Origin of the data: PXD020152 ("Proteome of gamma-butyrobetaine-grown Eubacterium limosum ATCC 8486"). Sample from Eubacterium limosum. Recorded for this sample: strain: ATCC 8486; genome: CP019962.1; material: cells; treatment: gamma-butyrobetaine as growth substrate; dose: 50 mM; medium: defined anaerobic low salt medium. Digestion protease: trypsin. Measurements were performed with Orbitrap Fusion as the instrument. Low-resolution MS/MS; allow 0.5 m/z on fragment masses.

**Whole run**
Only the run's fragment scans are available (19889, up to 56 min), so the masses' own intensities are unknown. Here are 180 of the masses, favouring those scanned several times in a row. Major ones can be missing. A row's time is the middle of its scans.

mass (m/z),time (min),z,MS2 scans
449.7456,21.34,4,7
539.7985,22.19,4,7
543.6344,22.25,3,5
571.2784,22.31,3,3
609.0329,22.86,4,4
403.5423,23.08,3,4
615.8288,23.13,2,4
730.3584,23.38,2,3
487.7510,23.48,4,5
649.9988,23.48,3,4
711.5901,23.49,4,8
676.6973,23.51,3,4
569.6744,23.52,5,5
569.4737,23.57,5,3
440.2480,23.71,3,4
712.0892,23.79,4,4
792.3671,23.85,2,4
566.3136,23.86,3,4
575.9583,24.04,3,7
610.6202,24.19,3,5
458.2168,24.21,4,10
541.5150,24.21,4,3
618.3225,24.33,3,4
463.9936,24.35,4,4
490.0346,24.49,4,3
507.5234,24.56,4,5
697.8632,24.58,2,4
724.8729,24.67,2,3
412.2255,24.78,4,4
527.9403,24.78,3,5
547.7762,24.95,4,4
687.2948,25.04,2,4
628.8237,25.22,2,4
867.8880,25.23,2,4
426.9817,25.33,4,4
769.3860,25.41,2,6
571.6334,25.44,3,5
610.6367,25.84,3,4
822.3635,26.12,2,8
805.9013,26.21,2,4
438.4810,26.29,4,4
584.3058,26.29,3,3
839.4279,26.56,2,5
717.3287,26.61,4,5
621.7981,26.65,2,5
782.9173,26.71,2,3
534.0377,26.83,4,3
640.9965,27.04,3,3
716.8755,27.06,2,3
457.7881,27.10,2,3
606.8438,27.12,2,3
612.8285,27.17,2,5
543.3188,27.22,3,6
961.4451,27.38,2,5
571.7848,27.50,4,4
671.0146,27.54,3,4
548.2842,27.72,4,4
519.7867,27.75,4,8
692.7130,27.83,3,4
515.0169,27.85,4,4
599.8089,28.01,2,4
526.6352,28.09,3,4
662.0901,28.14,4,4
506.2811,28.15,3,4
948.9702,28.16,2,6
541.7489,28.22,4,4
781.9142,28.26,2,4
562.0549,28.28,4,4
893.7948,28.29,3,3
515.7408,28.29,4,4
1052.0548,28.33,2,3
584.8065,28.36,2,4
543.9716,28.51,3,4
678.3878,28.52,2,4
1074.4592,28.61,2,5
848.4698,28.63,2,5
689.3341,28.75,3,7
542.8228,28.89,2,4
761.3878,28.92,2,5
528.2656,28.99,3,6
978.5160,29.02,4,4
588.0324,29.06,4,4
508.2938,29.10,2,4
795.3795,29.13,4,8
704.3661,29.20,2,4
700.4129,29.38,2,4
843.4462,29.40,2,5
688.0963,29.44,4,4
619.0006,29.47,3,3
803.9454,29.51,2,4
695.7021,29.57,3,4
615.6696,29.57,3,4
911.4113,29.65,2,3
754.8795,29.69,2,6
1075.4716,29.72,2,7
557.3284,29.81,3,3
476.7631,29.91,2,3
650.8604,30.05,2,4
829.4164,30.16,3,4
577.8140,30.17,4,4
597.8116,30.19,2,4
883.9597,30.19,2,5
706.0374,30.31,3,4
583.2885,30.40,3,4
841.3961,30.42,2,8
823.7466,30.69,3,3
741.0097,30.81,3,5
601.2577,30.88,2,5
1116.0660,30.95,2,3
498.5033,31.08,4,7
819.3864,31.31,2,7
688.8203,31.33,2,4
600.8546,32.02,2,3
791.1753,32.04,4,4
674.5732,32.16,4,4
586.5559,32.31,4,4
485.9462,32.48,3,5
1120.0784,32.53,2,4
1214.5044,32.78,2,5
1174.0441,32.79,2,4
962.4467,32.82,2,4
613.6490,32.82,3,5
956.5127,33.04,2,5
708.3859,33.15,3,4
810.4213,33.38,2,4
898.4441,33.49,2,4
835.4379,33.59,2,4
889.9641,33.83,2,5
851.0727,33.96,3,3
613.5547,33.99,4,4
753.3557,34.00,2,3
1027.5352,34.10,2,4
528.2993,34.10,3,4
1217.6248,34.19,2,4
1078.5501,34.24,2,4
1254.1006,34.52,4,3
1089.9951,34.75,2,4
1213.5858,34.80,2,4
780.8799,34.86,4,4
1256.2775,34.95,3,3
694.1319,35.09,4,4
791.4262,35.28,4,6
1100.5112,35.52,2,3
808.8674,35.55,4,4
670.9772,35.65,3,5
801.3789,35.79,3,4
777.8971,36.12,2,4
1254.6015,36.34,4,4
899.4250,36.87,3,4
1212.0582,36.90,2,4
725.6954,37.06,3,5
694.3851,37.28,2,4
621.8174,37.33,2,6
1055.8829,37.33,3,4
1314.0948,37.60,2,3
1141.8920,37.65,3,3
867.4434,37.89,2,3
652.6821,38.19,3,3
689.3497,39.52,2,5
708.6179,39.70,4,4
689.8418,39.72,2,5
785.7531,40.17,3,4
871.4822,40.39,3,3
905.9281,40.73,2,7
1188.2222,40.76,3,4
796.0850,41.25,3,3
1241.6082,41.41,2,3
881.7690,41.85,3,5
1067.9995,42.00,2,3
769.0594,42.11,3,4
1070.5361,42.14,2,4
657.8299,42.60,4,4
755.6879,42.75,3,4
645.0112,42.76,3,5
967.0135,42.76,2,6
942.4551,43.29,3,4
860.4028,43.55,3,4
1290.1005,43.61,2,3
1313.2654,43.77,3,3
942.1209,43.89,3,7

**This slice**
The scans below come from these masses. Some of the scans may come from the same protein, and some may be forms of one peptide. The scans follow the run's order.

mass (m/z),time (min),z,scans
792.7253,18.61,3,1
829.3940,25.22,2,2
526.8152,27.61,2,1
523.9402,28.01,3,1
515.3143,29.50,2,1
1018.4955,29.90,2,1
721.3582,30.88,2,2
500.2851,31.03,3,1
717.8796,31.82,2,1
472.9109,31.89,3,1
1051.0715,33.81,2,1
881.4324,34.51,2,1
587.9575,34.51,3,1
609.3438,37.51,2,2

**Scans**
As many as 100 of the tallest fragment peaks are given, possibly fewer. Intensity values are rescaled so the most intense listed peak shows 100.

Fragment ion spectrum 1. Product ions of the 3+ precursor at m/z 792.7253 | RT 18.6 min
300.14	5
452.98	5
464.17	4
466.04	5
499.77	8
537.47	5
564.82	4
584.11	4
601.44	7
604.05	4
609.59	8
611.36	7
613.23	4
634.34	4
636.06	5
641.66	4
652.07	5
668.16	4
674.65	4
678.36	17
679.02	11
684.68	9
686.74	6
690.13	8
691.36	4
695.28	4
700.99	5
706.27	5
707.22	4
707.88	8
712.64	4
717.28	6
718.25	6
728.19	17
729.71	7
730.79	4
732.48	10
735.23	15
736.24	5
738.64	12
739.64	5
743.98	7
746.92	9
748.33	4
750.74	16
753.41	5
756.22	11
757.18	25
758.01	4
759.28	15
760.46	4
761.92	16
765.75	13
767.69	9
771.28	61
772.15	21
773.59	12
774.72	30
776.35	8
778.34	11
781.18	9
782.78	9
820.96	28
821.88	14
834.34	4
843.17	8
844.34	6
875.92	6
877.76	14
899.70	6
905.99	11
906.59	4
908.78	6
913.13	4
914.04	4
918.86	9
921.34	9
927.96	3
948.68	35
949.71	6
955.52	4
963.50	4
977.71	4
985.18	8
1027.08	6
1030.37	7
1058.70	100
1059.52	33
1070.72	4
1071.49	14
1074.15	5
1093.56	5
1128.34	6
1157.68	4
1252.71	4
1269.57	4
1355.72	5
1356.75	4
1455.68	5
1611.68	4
Proposed sequence: none found

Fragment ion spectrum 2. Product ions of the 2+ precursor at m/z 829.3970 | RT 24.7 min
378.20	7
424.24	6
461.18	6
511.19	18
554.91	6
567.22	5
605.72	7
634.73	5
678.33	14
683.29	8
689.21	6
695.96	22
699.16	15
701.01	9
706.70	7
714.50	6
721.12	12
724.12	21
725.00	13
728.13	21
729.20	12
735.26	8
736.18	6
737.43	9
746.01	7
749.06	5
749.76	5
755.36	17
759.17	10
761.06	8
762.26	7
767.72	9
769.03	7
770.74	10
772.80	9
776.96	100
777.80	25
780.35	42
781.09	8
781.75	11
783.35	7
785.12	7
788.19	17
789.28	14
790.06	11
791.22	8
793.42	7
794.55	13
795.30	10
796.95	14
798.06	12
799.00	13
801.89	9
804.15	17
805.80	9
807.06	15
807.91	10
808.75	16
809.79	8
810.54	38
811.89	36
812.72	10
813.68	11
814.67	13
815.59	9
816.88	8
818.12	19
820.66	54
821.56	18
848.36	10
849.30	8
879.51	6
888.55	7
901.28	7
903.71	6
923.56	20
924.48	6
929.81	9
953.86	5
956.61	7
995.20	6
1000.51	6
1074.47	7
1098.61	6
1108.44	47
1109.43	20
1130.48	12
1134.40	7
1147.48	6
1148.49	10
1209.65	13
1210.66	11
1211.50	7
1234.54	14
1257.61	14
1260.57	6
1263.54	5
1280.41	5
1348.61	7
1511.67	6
Proposed sequence: VYDATGQINNASNYK (confident, 99%)
From: Listeria/Bacterioides repeat-containing protein (B2M23_09605, A0AAC9QUF9)
Marked peaks:
y3 424.24
y4 511.19
y7 810.54
y8 923.56
y10 1108.44
y10++ 554.91
y11 1209.65
y14++ 780.35
b3 378.20
b7 735.26
b8 848.36
b11 1147.48
b12 1234.54
b13 1348.61
b14 1511.67
y6-H2O 678.33
y7-NH3 793.42
y12-NH3 1263.54
b11-NH3 1130.48
p-H2O++ 820.66
y8 isotope 924.48
y10 isotope 1109.43
y11 isotope 1210.66

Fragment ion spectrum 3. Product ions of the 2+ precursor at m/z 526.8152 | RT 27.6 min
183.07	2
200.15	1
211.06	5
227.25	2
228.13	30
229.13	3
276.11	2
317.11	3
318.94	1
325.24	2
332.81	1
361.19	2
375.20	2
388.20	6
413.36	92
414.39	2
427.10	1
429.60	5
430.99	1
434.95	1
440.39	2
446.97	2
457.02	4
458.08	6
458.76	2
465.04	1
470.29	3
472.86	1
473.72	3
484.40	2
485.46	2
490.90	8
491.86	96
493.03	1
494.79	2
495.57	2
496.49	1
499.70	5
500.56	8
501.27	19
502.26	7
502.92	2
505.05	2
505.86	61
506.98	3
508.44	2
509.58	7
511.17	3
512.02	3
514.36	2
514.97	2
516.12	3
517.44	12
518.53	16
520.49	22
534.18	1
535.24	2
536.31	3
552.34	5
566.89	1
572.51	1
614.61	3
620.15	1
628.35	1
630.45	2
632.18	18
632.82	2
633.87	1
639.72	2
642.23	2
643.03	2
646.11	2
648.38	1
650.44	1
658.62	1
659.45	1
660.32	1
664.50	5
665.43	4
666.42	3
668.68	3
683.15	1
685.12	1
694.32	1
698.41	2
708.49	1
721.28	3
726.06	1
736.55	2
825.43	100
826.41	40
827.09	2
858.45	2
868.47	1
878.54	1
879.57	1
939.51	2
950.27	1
Proposed sequence: INPNILAAAR (confident, 99%)
From: Histidinol dehydrogenase (hisD, A0AAC9QSJ8)
Marked peaks:
y3 317.11
y4 388.20
y5 501.27
y8 825.43
y8++ 413.36
y9 939.51
y9++ 470.29
b2 228.13
b5 552.34
b6 665.43
b7 736.55
b2-NH3 211.06
b5-NH3 535.24
p-H2O++ 517.44
p-NH3++ 518.53
y5 isotope 502.26
y8 isotope 826.41

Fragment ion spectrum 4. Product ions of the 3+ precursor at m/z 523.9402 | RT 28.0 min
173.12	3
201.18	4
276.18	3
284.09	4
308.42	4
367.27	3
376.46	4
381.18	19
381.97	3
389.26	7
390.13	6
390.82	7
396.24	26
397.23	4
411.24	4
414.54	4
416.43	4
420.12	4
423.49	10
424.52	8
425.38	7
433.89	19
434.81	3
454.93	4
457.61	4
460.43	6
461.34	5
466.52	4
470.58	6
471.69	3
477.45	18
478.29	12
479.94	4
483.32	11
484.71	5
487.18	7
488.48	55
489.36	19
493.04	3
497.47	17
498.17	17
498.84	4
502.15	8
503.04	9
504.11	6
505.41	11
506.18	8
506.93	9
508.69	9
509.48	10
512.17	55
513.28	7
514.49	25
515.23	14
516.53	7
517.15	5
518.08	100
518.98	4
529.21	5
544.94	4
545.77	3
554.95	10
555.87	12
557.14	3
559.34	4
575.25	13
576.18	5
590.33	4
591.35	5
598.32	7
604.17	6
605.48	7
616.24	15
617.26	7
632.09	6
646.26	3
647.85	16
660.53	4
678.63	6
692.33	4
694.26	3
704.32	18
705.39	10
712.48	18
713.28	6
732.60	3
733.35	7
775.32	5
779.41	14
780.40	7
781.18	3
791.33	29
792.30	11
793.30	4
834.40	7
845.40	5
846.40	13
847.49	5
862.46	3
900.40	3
Proposed sequence: KSSILSYSEDALEK (confident, 99%)
From: Histidinol dehydrogenase (hisD, A0AAC9QSJ8)
Marked peaks:
y2 276.18
y3 389.26
y5 575.25
y6 704.32
y7 791.33
y7++ 396.24
b5 529.21
b6 616.24
b7 779.41
b8++ 433.89
b9++ 498.17
b10++ 555.87
b12++ 647.85
b6-H2O 598.32
b7-H2O++ 381.18
b13++ or y13-H2O++ 712.48
p-H2O+++ 518.08
y5 isotope 576.18
b6 isotope 617.26
y6 isotope 705.39
b7 isotope 780.40
y7 isotope 792.30

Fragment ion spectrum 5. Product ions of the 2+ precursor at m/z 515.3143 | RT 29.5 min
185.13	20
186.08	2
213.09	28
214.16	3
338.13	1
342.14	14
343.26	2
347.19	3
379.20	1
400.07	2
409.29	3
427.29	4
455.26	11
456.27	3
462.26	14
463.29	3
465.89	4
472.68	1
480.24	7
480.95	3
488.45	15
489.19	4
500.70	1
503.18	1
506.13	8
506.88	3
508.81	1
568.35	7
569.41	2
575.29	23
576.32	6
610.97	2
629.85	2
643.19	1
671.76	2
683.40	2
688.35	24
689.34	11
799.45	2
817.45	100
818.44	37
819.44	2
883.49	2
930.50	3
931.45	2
Proposed sequence: VLEIIDTVK (confident, 99%)
From: Histidinol dehydrogenase (hisD, A0AAC9QSJ8)
Marked peaks:
y3 347.19
y4 462.26
y5 575.29
y6 688.35
y7 817.45
y7++ 409.29
y8 930.50
y8++ 465.89
b2 213.09
b3 342.14
b4 455.26
b5 568.35
b6 683.40
b8 883.49
y7-H2O 799.45
a2 185.13
a4 427.29
p-H2O++ 506.13
b4 isotope 456.27
y4 isotope 463.29
b5 isotope 569.41
y5 isotope 576.32
y6 isotope 689.34
y7 isotope 818.44
y8 isotope 931.45

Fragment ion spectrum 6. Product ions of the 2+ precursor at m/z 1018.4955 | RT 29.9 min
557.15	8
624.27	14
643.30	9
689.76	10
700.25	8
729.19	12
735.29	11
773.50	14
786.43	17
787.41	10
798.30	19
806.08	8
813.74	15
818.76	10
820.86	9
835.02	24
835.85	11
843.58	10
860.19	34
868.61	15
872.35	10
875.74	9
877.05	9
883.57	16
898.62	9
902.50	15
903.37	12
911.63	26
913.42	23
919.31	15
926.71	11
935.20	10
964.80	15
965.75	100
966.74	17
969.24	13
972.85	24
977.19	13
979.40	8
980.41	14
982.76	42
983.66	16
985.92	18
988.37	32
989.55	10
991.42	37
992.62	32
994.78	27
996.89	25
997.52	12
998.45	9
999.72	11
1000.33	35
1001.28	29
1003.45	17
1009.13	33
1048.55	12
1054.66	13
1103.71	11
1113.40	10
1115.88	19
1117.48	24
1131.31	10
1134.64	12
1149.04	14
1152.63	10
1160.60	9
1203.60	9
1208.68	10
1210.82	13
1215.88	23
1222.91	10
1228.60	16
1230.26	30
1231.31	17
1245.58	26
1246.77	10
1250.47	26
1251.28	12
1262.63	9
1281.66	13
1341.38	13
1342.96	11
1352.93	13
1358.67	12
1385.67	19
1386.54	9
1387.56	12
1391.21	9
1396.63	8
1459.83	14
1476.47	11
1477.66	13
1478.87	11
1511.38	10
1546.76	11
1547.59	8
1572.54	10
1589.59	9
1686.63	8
Proposed sequence: DVSSTSTLQEGASNVLNADK (confident, 99%)
From: Listeria/Bacterioides repeat-containing protein (B2M23_09605, A0AAC9QUF9)
Marked peaks:
y8 860.19
y10 988.37
y11 1117.48
y12 1245.58
y13 1358.67
y14 1459.83
y15 1546.76
b9 919.31
b10 1048.55
b15 1476.47
b16 1589.59
y9-H2O 913.42
b17-NH3 1686.63
p-H2O++ 1009.13
y10 isotope 989.55
y12 isotope 1246.77
y15 isotope 1547.59

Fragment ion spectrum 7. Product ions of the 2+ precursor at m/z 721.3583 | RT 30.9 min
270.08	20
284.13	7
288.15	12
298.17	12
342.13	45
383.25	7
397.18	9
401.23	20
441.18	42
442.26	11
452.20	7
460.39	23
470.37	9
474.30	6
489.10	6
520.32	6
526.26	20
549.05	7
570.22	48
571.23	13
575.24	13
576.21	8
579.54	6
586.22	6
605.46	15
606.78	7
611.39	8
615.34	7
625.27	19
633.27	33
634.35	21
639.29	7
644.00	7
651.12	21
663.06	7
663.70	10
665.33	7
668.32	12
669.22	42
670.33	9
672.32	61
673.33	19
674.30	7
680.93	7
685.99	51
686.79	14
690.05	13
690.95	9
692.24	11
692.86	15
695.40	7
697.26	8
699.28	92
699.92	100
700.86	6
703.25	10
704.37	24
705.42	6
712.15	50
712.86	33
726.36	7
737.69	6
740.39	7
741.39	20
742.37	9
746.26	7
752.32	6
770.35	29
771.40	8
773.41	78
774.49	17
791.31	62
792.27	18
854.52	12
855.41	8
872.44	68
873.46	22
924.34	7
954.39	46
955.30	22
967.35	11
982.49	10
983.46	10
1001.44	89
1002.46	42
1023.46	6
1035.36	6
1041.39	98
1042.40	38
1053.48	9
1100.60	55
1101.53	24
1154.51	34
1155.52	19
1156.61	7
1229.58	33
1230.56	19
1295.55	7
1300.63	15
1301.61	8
Against scan 4, the neutral mass is about 128.10 Da lighter. The peaks in common include that scan's y5, y6 and y7. Moved by the same mass: that scan's b5 to 401.23 (b4 here).
Proposed sequence: SSILSYSEDALEK (confident, 99%)
From: Histidinol dehydrogenase (hisD, A0AAC9QSJ8)
Marked peaks:
y5 575.24
y6 704.37
y7 791.31
y8 954.39
y9 1041.39
y10 1154.51
b3 288.15
b4 401.23
b9 982.49
b10 1053.48
b12 1295.55
y9-H2O 1023.46
b3-H2O 270.08
b4-H2O 383.25
b6-H2O 633.27
b10-H2O 1035.36
p-H2O++ 712.15
y6 isotope 705.42
y7 isotope 792.27
y8 isotope 955.30
y9 isotope 1042.40
y10 isotope 1155.52

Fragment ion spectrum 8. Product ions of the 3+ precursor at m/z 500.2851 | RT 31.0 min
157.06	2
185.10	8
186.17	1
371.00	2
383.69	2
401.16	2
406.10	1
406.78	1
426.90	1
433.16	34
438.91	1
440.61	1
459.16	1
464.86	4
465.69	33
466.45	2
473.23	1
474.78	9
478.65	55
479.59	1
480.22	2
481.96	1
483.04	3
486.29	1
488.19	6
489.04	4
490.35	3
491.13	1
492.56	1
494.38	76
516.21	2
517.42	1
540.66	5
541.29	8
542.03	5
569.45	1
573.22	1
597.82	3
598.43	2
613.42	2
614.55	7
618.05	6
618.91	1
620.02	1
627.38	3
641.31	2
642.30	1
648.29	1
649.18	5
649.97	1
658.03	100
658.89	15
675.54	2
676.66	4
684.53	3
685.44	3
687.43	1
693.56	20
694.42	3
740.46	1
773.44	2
Proposed sequence: IASFTVNHIDLLR (confident, 99%)
From: S-ribosylhomocysteine lyase (B2M23_09800, A0AAC9QUF3)
Marked peaks:
y6++ 383.69
y8++ 490.35
y10++ 614.55
y11++ 658.03
y12++ 693.56
b2 185.10
p-H2O+++ 494.38

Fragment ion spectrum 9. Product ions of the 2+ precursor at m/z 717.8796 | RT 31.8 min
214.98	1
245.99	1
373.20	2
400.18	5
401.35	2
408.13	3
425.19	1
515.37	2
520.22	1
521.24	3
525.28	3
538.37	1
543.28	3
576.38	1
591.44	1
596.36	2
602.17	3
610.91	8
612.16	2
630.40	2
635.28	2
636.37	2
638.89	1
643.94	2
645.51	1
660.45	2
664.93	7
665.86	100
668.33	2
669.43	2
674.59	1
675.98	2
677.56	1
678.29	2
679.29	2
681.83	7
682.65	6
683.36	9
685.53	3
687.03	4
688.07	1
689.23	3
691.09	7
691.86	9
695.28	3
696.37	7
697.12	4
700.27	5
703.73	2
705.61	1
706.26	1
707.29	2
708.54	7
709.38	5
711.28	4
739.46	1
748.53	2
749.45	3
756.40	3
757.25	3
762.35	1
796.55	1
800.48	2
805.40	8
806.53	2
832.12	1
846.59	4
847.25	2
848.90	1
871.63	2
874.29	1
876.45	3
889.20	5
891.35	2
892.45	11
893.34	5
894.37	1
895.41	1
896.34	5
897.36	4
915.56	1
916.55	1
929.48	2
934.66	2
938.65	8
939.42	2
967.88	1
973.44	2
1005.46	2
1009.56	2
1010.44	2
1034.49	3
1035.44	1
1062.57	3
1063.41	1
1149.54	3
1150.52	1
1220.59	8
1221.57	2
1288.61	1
Proposed sequence: TIASGISGIDLMEK (confident, 99%)
From: Bifunctional NAD(P)H-hydrate repair enzyme (nnrD, A0AAC9QYA6)
Marked peaks:
y6 748.53
y7 805.40
y8 892.45
y9 1005.46
y10 1062.57
y11 1149.54
y12 1220.59
y12++ 610.91
b6 543.28
b6-H2O 525.28
y7 isotope 806.53
y8 isotope 893.34
y10 isotope 1063.41
y11 isotope 1150.52
y12 isotope 1221.57

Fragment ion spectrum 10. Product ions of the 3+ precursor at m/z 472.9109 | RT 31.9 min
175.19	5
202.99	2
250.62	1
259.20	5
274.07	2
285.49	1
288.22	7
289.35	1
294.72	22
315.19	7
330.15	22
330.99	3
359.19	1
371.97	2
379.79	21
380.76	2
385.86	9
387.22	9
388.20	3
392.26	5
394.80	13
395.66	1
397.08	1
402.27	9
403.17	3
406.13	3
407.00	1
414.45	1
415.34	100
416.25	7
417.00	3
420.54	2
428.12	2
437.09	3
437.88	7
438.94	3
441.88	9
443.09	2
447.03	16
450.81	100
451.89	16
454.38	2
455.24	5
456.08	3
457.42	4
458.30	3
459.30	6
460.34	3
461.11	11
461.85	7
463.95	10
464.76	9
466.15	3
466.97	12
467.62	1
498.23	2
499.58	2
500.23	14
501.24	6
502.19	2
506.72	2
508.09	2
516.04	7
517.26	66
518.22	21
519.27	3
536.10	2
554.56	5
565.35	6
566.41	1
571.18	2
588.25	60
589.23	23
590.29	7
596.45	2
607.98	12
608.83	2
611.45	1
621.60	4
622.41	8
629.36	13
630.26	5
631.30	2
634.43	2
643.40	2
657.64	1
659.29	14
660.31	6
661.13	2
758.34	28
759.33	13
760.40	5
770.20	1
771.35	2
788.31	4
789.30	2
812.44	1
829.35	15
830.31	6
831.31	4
Proposed sequence: MAAIIEEAADNIR (confident, 99%)
From: Histidinol dehydrogenase (hisD, A0AAC9QSJ8)
Marked peaks:
y2 288.22
y3 402.27
y4 517.26
y5 588.25
y5++ 294.72
y6 659.29
y6++ 330.15
y7 788.31
y7++ 394.80
y8++ 459.30
y11++ 607.98
y12++ 643.40
b4 387.22
b5 500.23
b6 629.36
b7 758.34
b7++ 379.79
b8 829.35
b8++ 415.34
b9++ 450.81
y7-H2O++ 385.86
b9-H2O++ 441.88
p-H2O+++ 466.97
b4 isotope 388.20
y3 isotope 403.17
b5 isotope 501.24
y4 isotope 518.22
y5 isotope 589.23
b6 isotope 630.26
y6 isotope 660.31
b7 isotope 759.33
y7 isotope 789.30
b8 isotope 830.31

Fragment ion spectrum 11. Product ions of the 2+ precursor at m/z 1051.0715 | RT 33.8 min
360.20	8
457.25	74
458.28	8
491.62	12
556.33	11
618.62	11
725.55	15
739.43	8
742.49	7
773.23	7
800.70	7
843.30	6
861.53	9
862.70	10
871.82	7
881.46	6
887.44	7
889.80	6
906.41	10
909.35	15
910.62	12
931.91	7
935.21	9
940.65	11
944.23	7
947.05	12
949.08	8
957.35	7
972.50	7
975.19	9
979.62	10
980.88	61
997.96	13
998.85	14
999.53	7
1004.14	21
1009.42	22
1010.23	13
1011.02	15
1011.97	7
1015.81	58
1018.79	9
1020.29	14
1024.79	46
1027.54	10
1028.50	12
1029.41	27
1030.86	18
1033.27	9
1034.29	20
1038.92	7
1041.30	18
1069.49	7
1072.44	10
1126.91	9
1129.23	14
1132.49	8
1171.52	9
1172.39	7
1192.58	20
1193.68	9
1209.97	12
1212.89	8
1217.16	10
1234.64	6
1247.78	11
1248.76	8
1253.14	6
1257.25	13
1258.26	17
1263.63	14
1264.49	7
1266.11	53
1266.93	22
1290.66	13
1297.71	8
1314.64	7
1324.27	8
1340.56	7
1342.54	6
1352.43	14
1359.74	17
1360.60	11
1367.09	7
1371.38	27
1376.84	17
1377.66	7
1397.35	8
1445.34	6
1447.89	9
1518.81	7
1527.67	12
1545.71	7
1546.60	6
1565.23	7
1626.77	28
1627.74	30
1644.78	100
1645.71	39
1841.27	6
Proposed sequence: VGGAQAVAALAYGTESVVPVNK (confident, 99%)
From: Histidinol dehydrogenase (hisD, A0AAC9QSJ8)
Marked peaks:
y3 360.20
y4 457.25
y5 556.33
y7 742.49
y9 972.50
y10 1029.41
y11 1192.58
y12 1263.63
y13 1376.84
y14 1447.89
y15 1518.81
b9 725.55
b12 1072.44
b15 1359.74
b17 1545.71
b18 1644.78
b15-NH3 1342.54
b17-H2O 1527.67
b18-H2O 1626.77
a11 881.46
b11 or y18++ 909.35
y4 isotope 458.28
y11 isotope 1193.68
y12 isotope 1264.49
b15 isotope 1360.60
y13 isotope 1377.66
b17 isotope 1546.60
b18-H2O isotope 1627.74
b18 isotope 1645.71

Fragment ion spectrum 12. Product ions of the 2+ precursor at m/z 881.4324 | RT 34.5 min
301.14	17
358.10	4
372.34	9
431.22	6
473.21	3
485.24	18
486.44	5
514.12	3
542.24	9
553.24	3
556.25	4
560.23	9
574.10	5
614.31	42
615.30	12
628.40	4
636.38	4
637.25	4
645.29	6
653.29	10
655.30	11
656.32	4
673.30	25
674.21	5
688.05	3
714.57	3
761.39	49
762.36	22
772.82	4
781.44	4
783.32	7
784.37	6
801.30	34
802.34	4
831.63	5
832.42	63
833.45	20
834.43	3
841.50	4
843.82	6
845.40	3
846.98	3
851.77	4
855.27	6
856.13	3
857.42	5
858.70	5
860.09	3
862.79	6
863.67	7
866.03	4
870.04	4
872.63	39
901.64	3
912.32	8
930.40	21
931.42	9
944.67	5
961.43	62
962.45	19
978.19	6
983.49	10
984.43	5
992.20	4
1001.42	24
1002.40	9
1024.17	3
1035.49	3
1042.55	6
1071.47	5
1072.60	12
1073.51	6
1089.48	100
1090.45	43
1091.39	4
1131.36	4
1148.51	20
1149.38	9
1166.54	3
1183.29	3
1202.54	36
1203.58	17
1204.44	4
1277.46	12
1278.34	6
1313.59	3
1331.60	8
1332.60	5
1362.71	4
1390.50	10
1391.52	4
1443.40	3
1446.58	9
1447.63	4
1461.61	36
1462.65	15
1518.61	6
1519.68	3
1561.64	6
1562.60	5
Proposed sequence: VTDDEIQEAFELAGPK (confident, 99%)
From: Histidinol dehydrogenase (hisD, A0AAC9QSJ8)
Marked peaks:
y3 301.14
y4 372.34
y5 485.24
y6 614.31
y7 761.39
y8 832.42
y9 961.43
y10 1089.48
y11 1202.54
y12 1331.60
y13 1446.58
y14 1561.64
y14++ 781.44
b4 431.22
b5 560.23
b6 673.30
b7 801.30
b8 930.40
b9 1001.42
b10 1148.51
b11 1277.46
b12 1390.50
b13 1461.61
b14 1518.61
y10-H2O 1071.47
y12-H2O 1313.59
b5-H2O 542.24
b6-H2O 655.30
b7-H2O 783.32
b8-H2O 912.32
b9-H2O 983.49
b10-NH3 1131.36
a6 645.29
p-H2O++ 872.63
y5 isotope 486.44
y6 isotope 615.30
b6-H2O isotope 656.32
b6 isotope 674.21
y7 isotope 762.36
b7 isotope 802.34
y8 isotope 833.45
b8 isotope 931.42
y9 isotope 962.45
b9 isotope 1002.40
y10 isotope 1090.45
b10 isotope 1149.38
y11 isotope 1203.58
b11 isotope 1278.34
y12 isotope 1332.60
b12 isotope 1391.52
y13 isotope 1447.63
b13 isotope 1462.65
b14 isotope 1519.68
y14 isotope 1562.60

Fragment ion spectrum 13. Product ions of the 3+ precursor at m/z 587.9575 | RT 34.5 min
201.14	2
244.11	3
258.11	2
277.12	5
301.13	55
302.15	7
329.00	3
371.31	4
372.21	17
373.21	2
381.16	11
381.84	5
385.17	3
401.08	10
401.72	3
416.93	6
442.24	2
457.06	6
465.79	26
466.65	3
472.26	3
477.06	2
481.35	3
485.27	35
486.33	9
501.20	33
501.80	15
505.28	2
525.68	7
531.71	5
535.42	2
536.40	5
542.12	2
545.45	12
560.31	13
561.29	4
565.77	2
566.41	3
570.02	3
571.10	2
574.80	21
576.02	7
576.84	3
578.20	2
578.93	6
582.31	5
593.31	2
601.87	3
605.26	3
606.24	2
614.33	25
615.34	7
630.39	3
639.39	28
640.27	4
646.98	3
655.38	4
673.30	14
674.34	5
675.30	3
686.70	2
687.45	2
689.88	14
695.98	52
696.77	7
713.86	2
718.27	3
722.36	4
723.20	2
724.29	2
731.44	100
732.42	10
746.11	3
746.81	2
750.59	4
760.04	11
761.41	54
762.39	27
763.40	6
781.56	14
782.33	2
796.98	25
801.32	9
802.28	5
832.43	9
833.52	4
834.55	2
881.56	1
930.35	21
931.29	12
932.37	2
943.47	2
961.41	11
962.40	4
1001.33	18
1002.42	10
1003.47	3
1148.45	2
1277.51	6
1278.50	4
The same neutral mass as scan 12, at another charge and at about the same time. The peaks in common include that scan's y3, y4, y5, y6, y7, y8, y9 and y14++.
Proposed sequence: VTDDEIQEAFELAGPK (confident, 99%)
From: Histidinol dehydrogenase (hisD, A0AAC9QSJ8)
Marked peaks:
y2 244.11
y3 301.13
y4 372.21
y5 485.27
y6 614.33
y7 761.41
y7++ 381.16
y8 832.43
y8++ 416.93
y9 961.41
y9++ 481.35
y10++ 545.45
y11++ 601.87
y14++ 781.56
b2 201.14
b5 560.31
b6 673.30
b7 801.32
b8 930.35
b8++ 465.79
b9 1001.33
b9++ 501.20
b10 1148.45
b10++ 574.80
b11 1277.51
b11++ 639.39
b12++ 695.98
b13++ 731.44
b14++ 760.04
y4 isotope 373.21
y5 isotope 486.33
b5 isotope 561.29
y6 isotope 615.34
b6 isotope 674.34
y7 isotope 762.39
b7 isotope 802.28
y8 isotope 833.52
b8 isotope 931.29
y9 isotope 962.40
b9 isotope 1002.42
b11 isotope 1278.50

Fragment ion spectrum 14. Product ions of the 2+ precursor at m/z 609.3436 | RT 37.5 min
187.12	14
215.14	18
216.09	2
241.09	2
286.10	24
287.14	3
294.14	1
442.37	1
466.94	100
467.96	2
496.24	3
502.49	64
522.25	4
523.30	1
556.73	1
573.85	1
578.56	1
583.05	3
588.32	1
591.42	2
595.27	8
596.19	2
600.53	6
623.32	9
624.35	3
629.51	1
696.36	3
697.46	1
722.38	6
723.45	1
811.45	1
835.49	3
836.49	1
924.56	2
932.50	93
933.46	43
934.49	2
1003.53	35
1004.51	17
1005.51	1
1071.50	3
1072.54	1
Proposed sequence: DVAPLVTDLFK (confident, 99%)
From: S-ribosylhomocysteine lyase (B2M23_09800, A0AAC9QUF3)
Marked peaks:
y2 294.14
y4 522.25
y5 623.32
y6 722.38
y7 835.49
y8 932.50
y8++ 466.94
y9 1003.53
y9++ 502.49
b2 215.14
b3 286.10
b5 496.24
b6 595.27
b7 696.36
b10 1071.50
a2 187.12
p-H2O++ 600.53
y4 isotope 523.30
b6 isotope 596.19
y5 isotope 624.35
b7 isotope 697.46
y6 isotope 723.45
y7 isotope 836.49
y8 isotope 933.46
y9 isotope 1004.51
b10 isotope 1072.54

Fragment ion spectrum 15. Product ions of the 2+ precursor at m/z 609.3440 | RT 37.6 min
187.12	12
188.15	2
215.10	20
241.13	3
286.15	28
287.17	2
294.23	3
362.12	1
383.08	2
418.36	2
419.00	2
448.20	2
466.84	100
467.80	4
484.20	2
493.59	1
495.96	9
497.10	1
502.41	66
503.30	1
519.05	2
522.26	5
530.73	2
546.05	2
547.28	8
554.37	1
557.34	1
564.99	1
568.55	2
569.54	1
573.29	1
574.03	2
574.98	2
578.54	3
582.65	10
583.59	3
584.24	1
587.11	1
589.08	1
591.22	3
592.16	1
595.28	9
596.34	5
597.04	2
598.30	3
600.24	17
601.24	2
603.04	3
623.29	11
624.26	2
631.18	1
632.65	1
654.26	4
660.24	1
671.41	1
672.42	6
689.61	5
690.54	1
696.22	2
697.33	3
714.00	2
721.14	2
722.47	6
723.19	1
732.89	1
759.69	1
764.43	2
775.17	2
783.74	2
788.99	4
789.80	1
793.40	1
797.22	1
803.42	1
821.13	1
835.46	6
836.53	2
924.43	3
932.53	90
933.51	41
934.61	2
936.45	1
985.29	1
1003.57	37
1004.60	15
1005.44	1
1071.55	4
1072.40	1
The same precursor as scan 14 and at about the same time. Recurring here: scan 14's y4, y5, y6, y7, y8, y8++, y9 and y9++.
Proposed sequence: DVAPLVTDLFK (confident, 99%)
From: S-ribosylhomocysteine lyase (B2M23_09800, A0AAC9QUF3)
Marked peaks:
y2 294.23
y4 522.26
y5 623.29
y6 722.47
y7 835.46
y8 932.53
y8++ 466.84
y9 1003.57
y9++ 502.41
b2 215.10
b3 286.15
b6 595.28
b7 696.22
b9 924.43
b10 1071.55
a2 187.12
p-H2O++ 600.24
b6 isotope 596.34
y5 isotope 624.26
y7 isotope 836.53
y8 isotope 933.51
y9 isotope 1004.60
b10 isotope 1072.40

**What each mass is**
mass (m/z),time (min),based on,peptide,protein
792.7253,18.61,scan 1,unknown,-
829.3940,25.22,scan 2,VYDATGQINNASNYK,Listeria/Bacterioides repeat-containing protein (A0AAC9QUF9)
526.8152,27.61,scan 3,INPNILAAAR,hisD
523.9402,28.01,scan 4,KSSILSYSEDALEK,hisD
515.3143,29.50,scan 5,VLEIIDTVK,hisD
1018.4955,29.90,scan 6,DVSSTSTLQEGASNVLNADK,Listeria/Bacterioides repeat-containing protein (A0AAC9QUF9)
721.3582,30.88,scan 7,SSILSYSEDALEK,hisD
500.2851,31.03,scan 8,IASFTVNHIDLLR,S-ribosylhomocysteine lyase (A0AAC9QUF3)
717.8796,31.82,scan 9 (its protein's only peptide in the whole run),TIASGISGIDLMEK,nnrD (rests on one peptide)
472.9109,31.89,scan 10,MAAIIEEAADNIR,hisD
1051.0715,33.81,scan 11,VGGAQAVAALAYGTESVVPVNK,hisD
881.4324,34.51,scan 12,VTDDEIQEAFELAGPK,hisD
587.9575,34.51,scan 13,VTDDEIQEAFELAGPK,hisD
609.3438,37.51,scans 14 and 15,DVAPLVTDLFK,S-ribosylhomocysteine lyase (A0AAC9QUF3)

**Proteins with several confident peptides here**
- Scans 2 and 6: 2 peptides of Listeria/Bacterioides repeat-containing protein (B2M23_09605, A0AAC9QUF9). These scans cover residues 408-442 of its 1103 residues.
- Scans 3, 4, 5, 7, 10, 11, 12 and 13: 7 peptides of Histidinol dehydrogenase (hisD, A0AAC9QSJ8). These scans cover residues 31-39, 63-91, 164-173, 183-204 and 387-400 of its 428 residues.
- Scans 8, 14 and 15: 2 peptides of S-ribosylhomocysteine lyase (B2M23_09800, A0AAC9QUF3). These scans cover residues 4-16 and 97-107 of its 159 residues.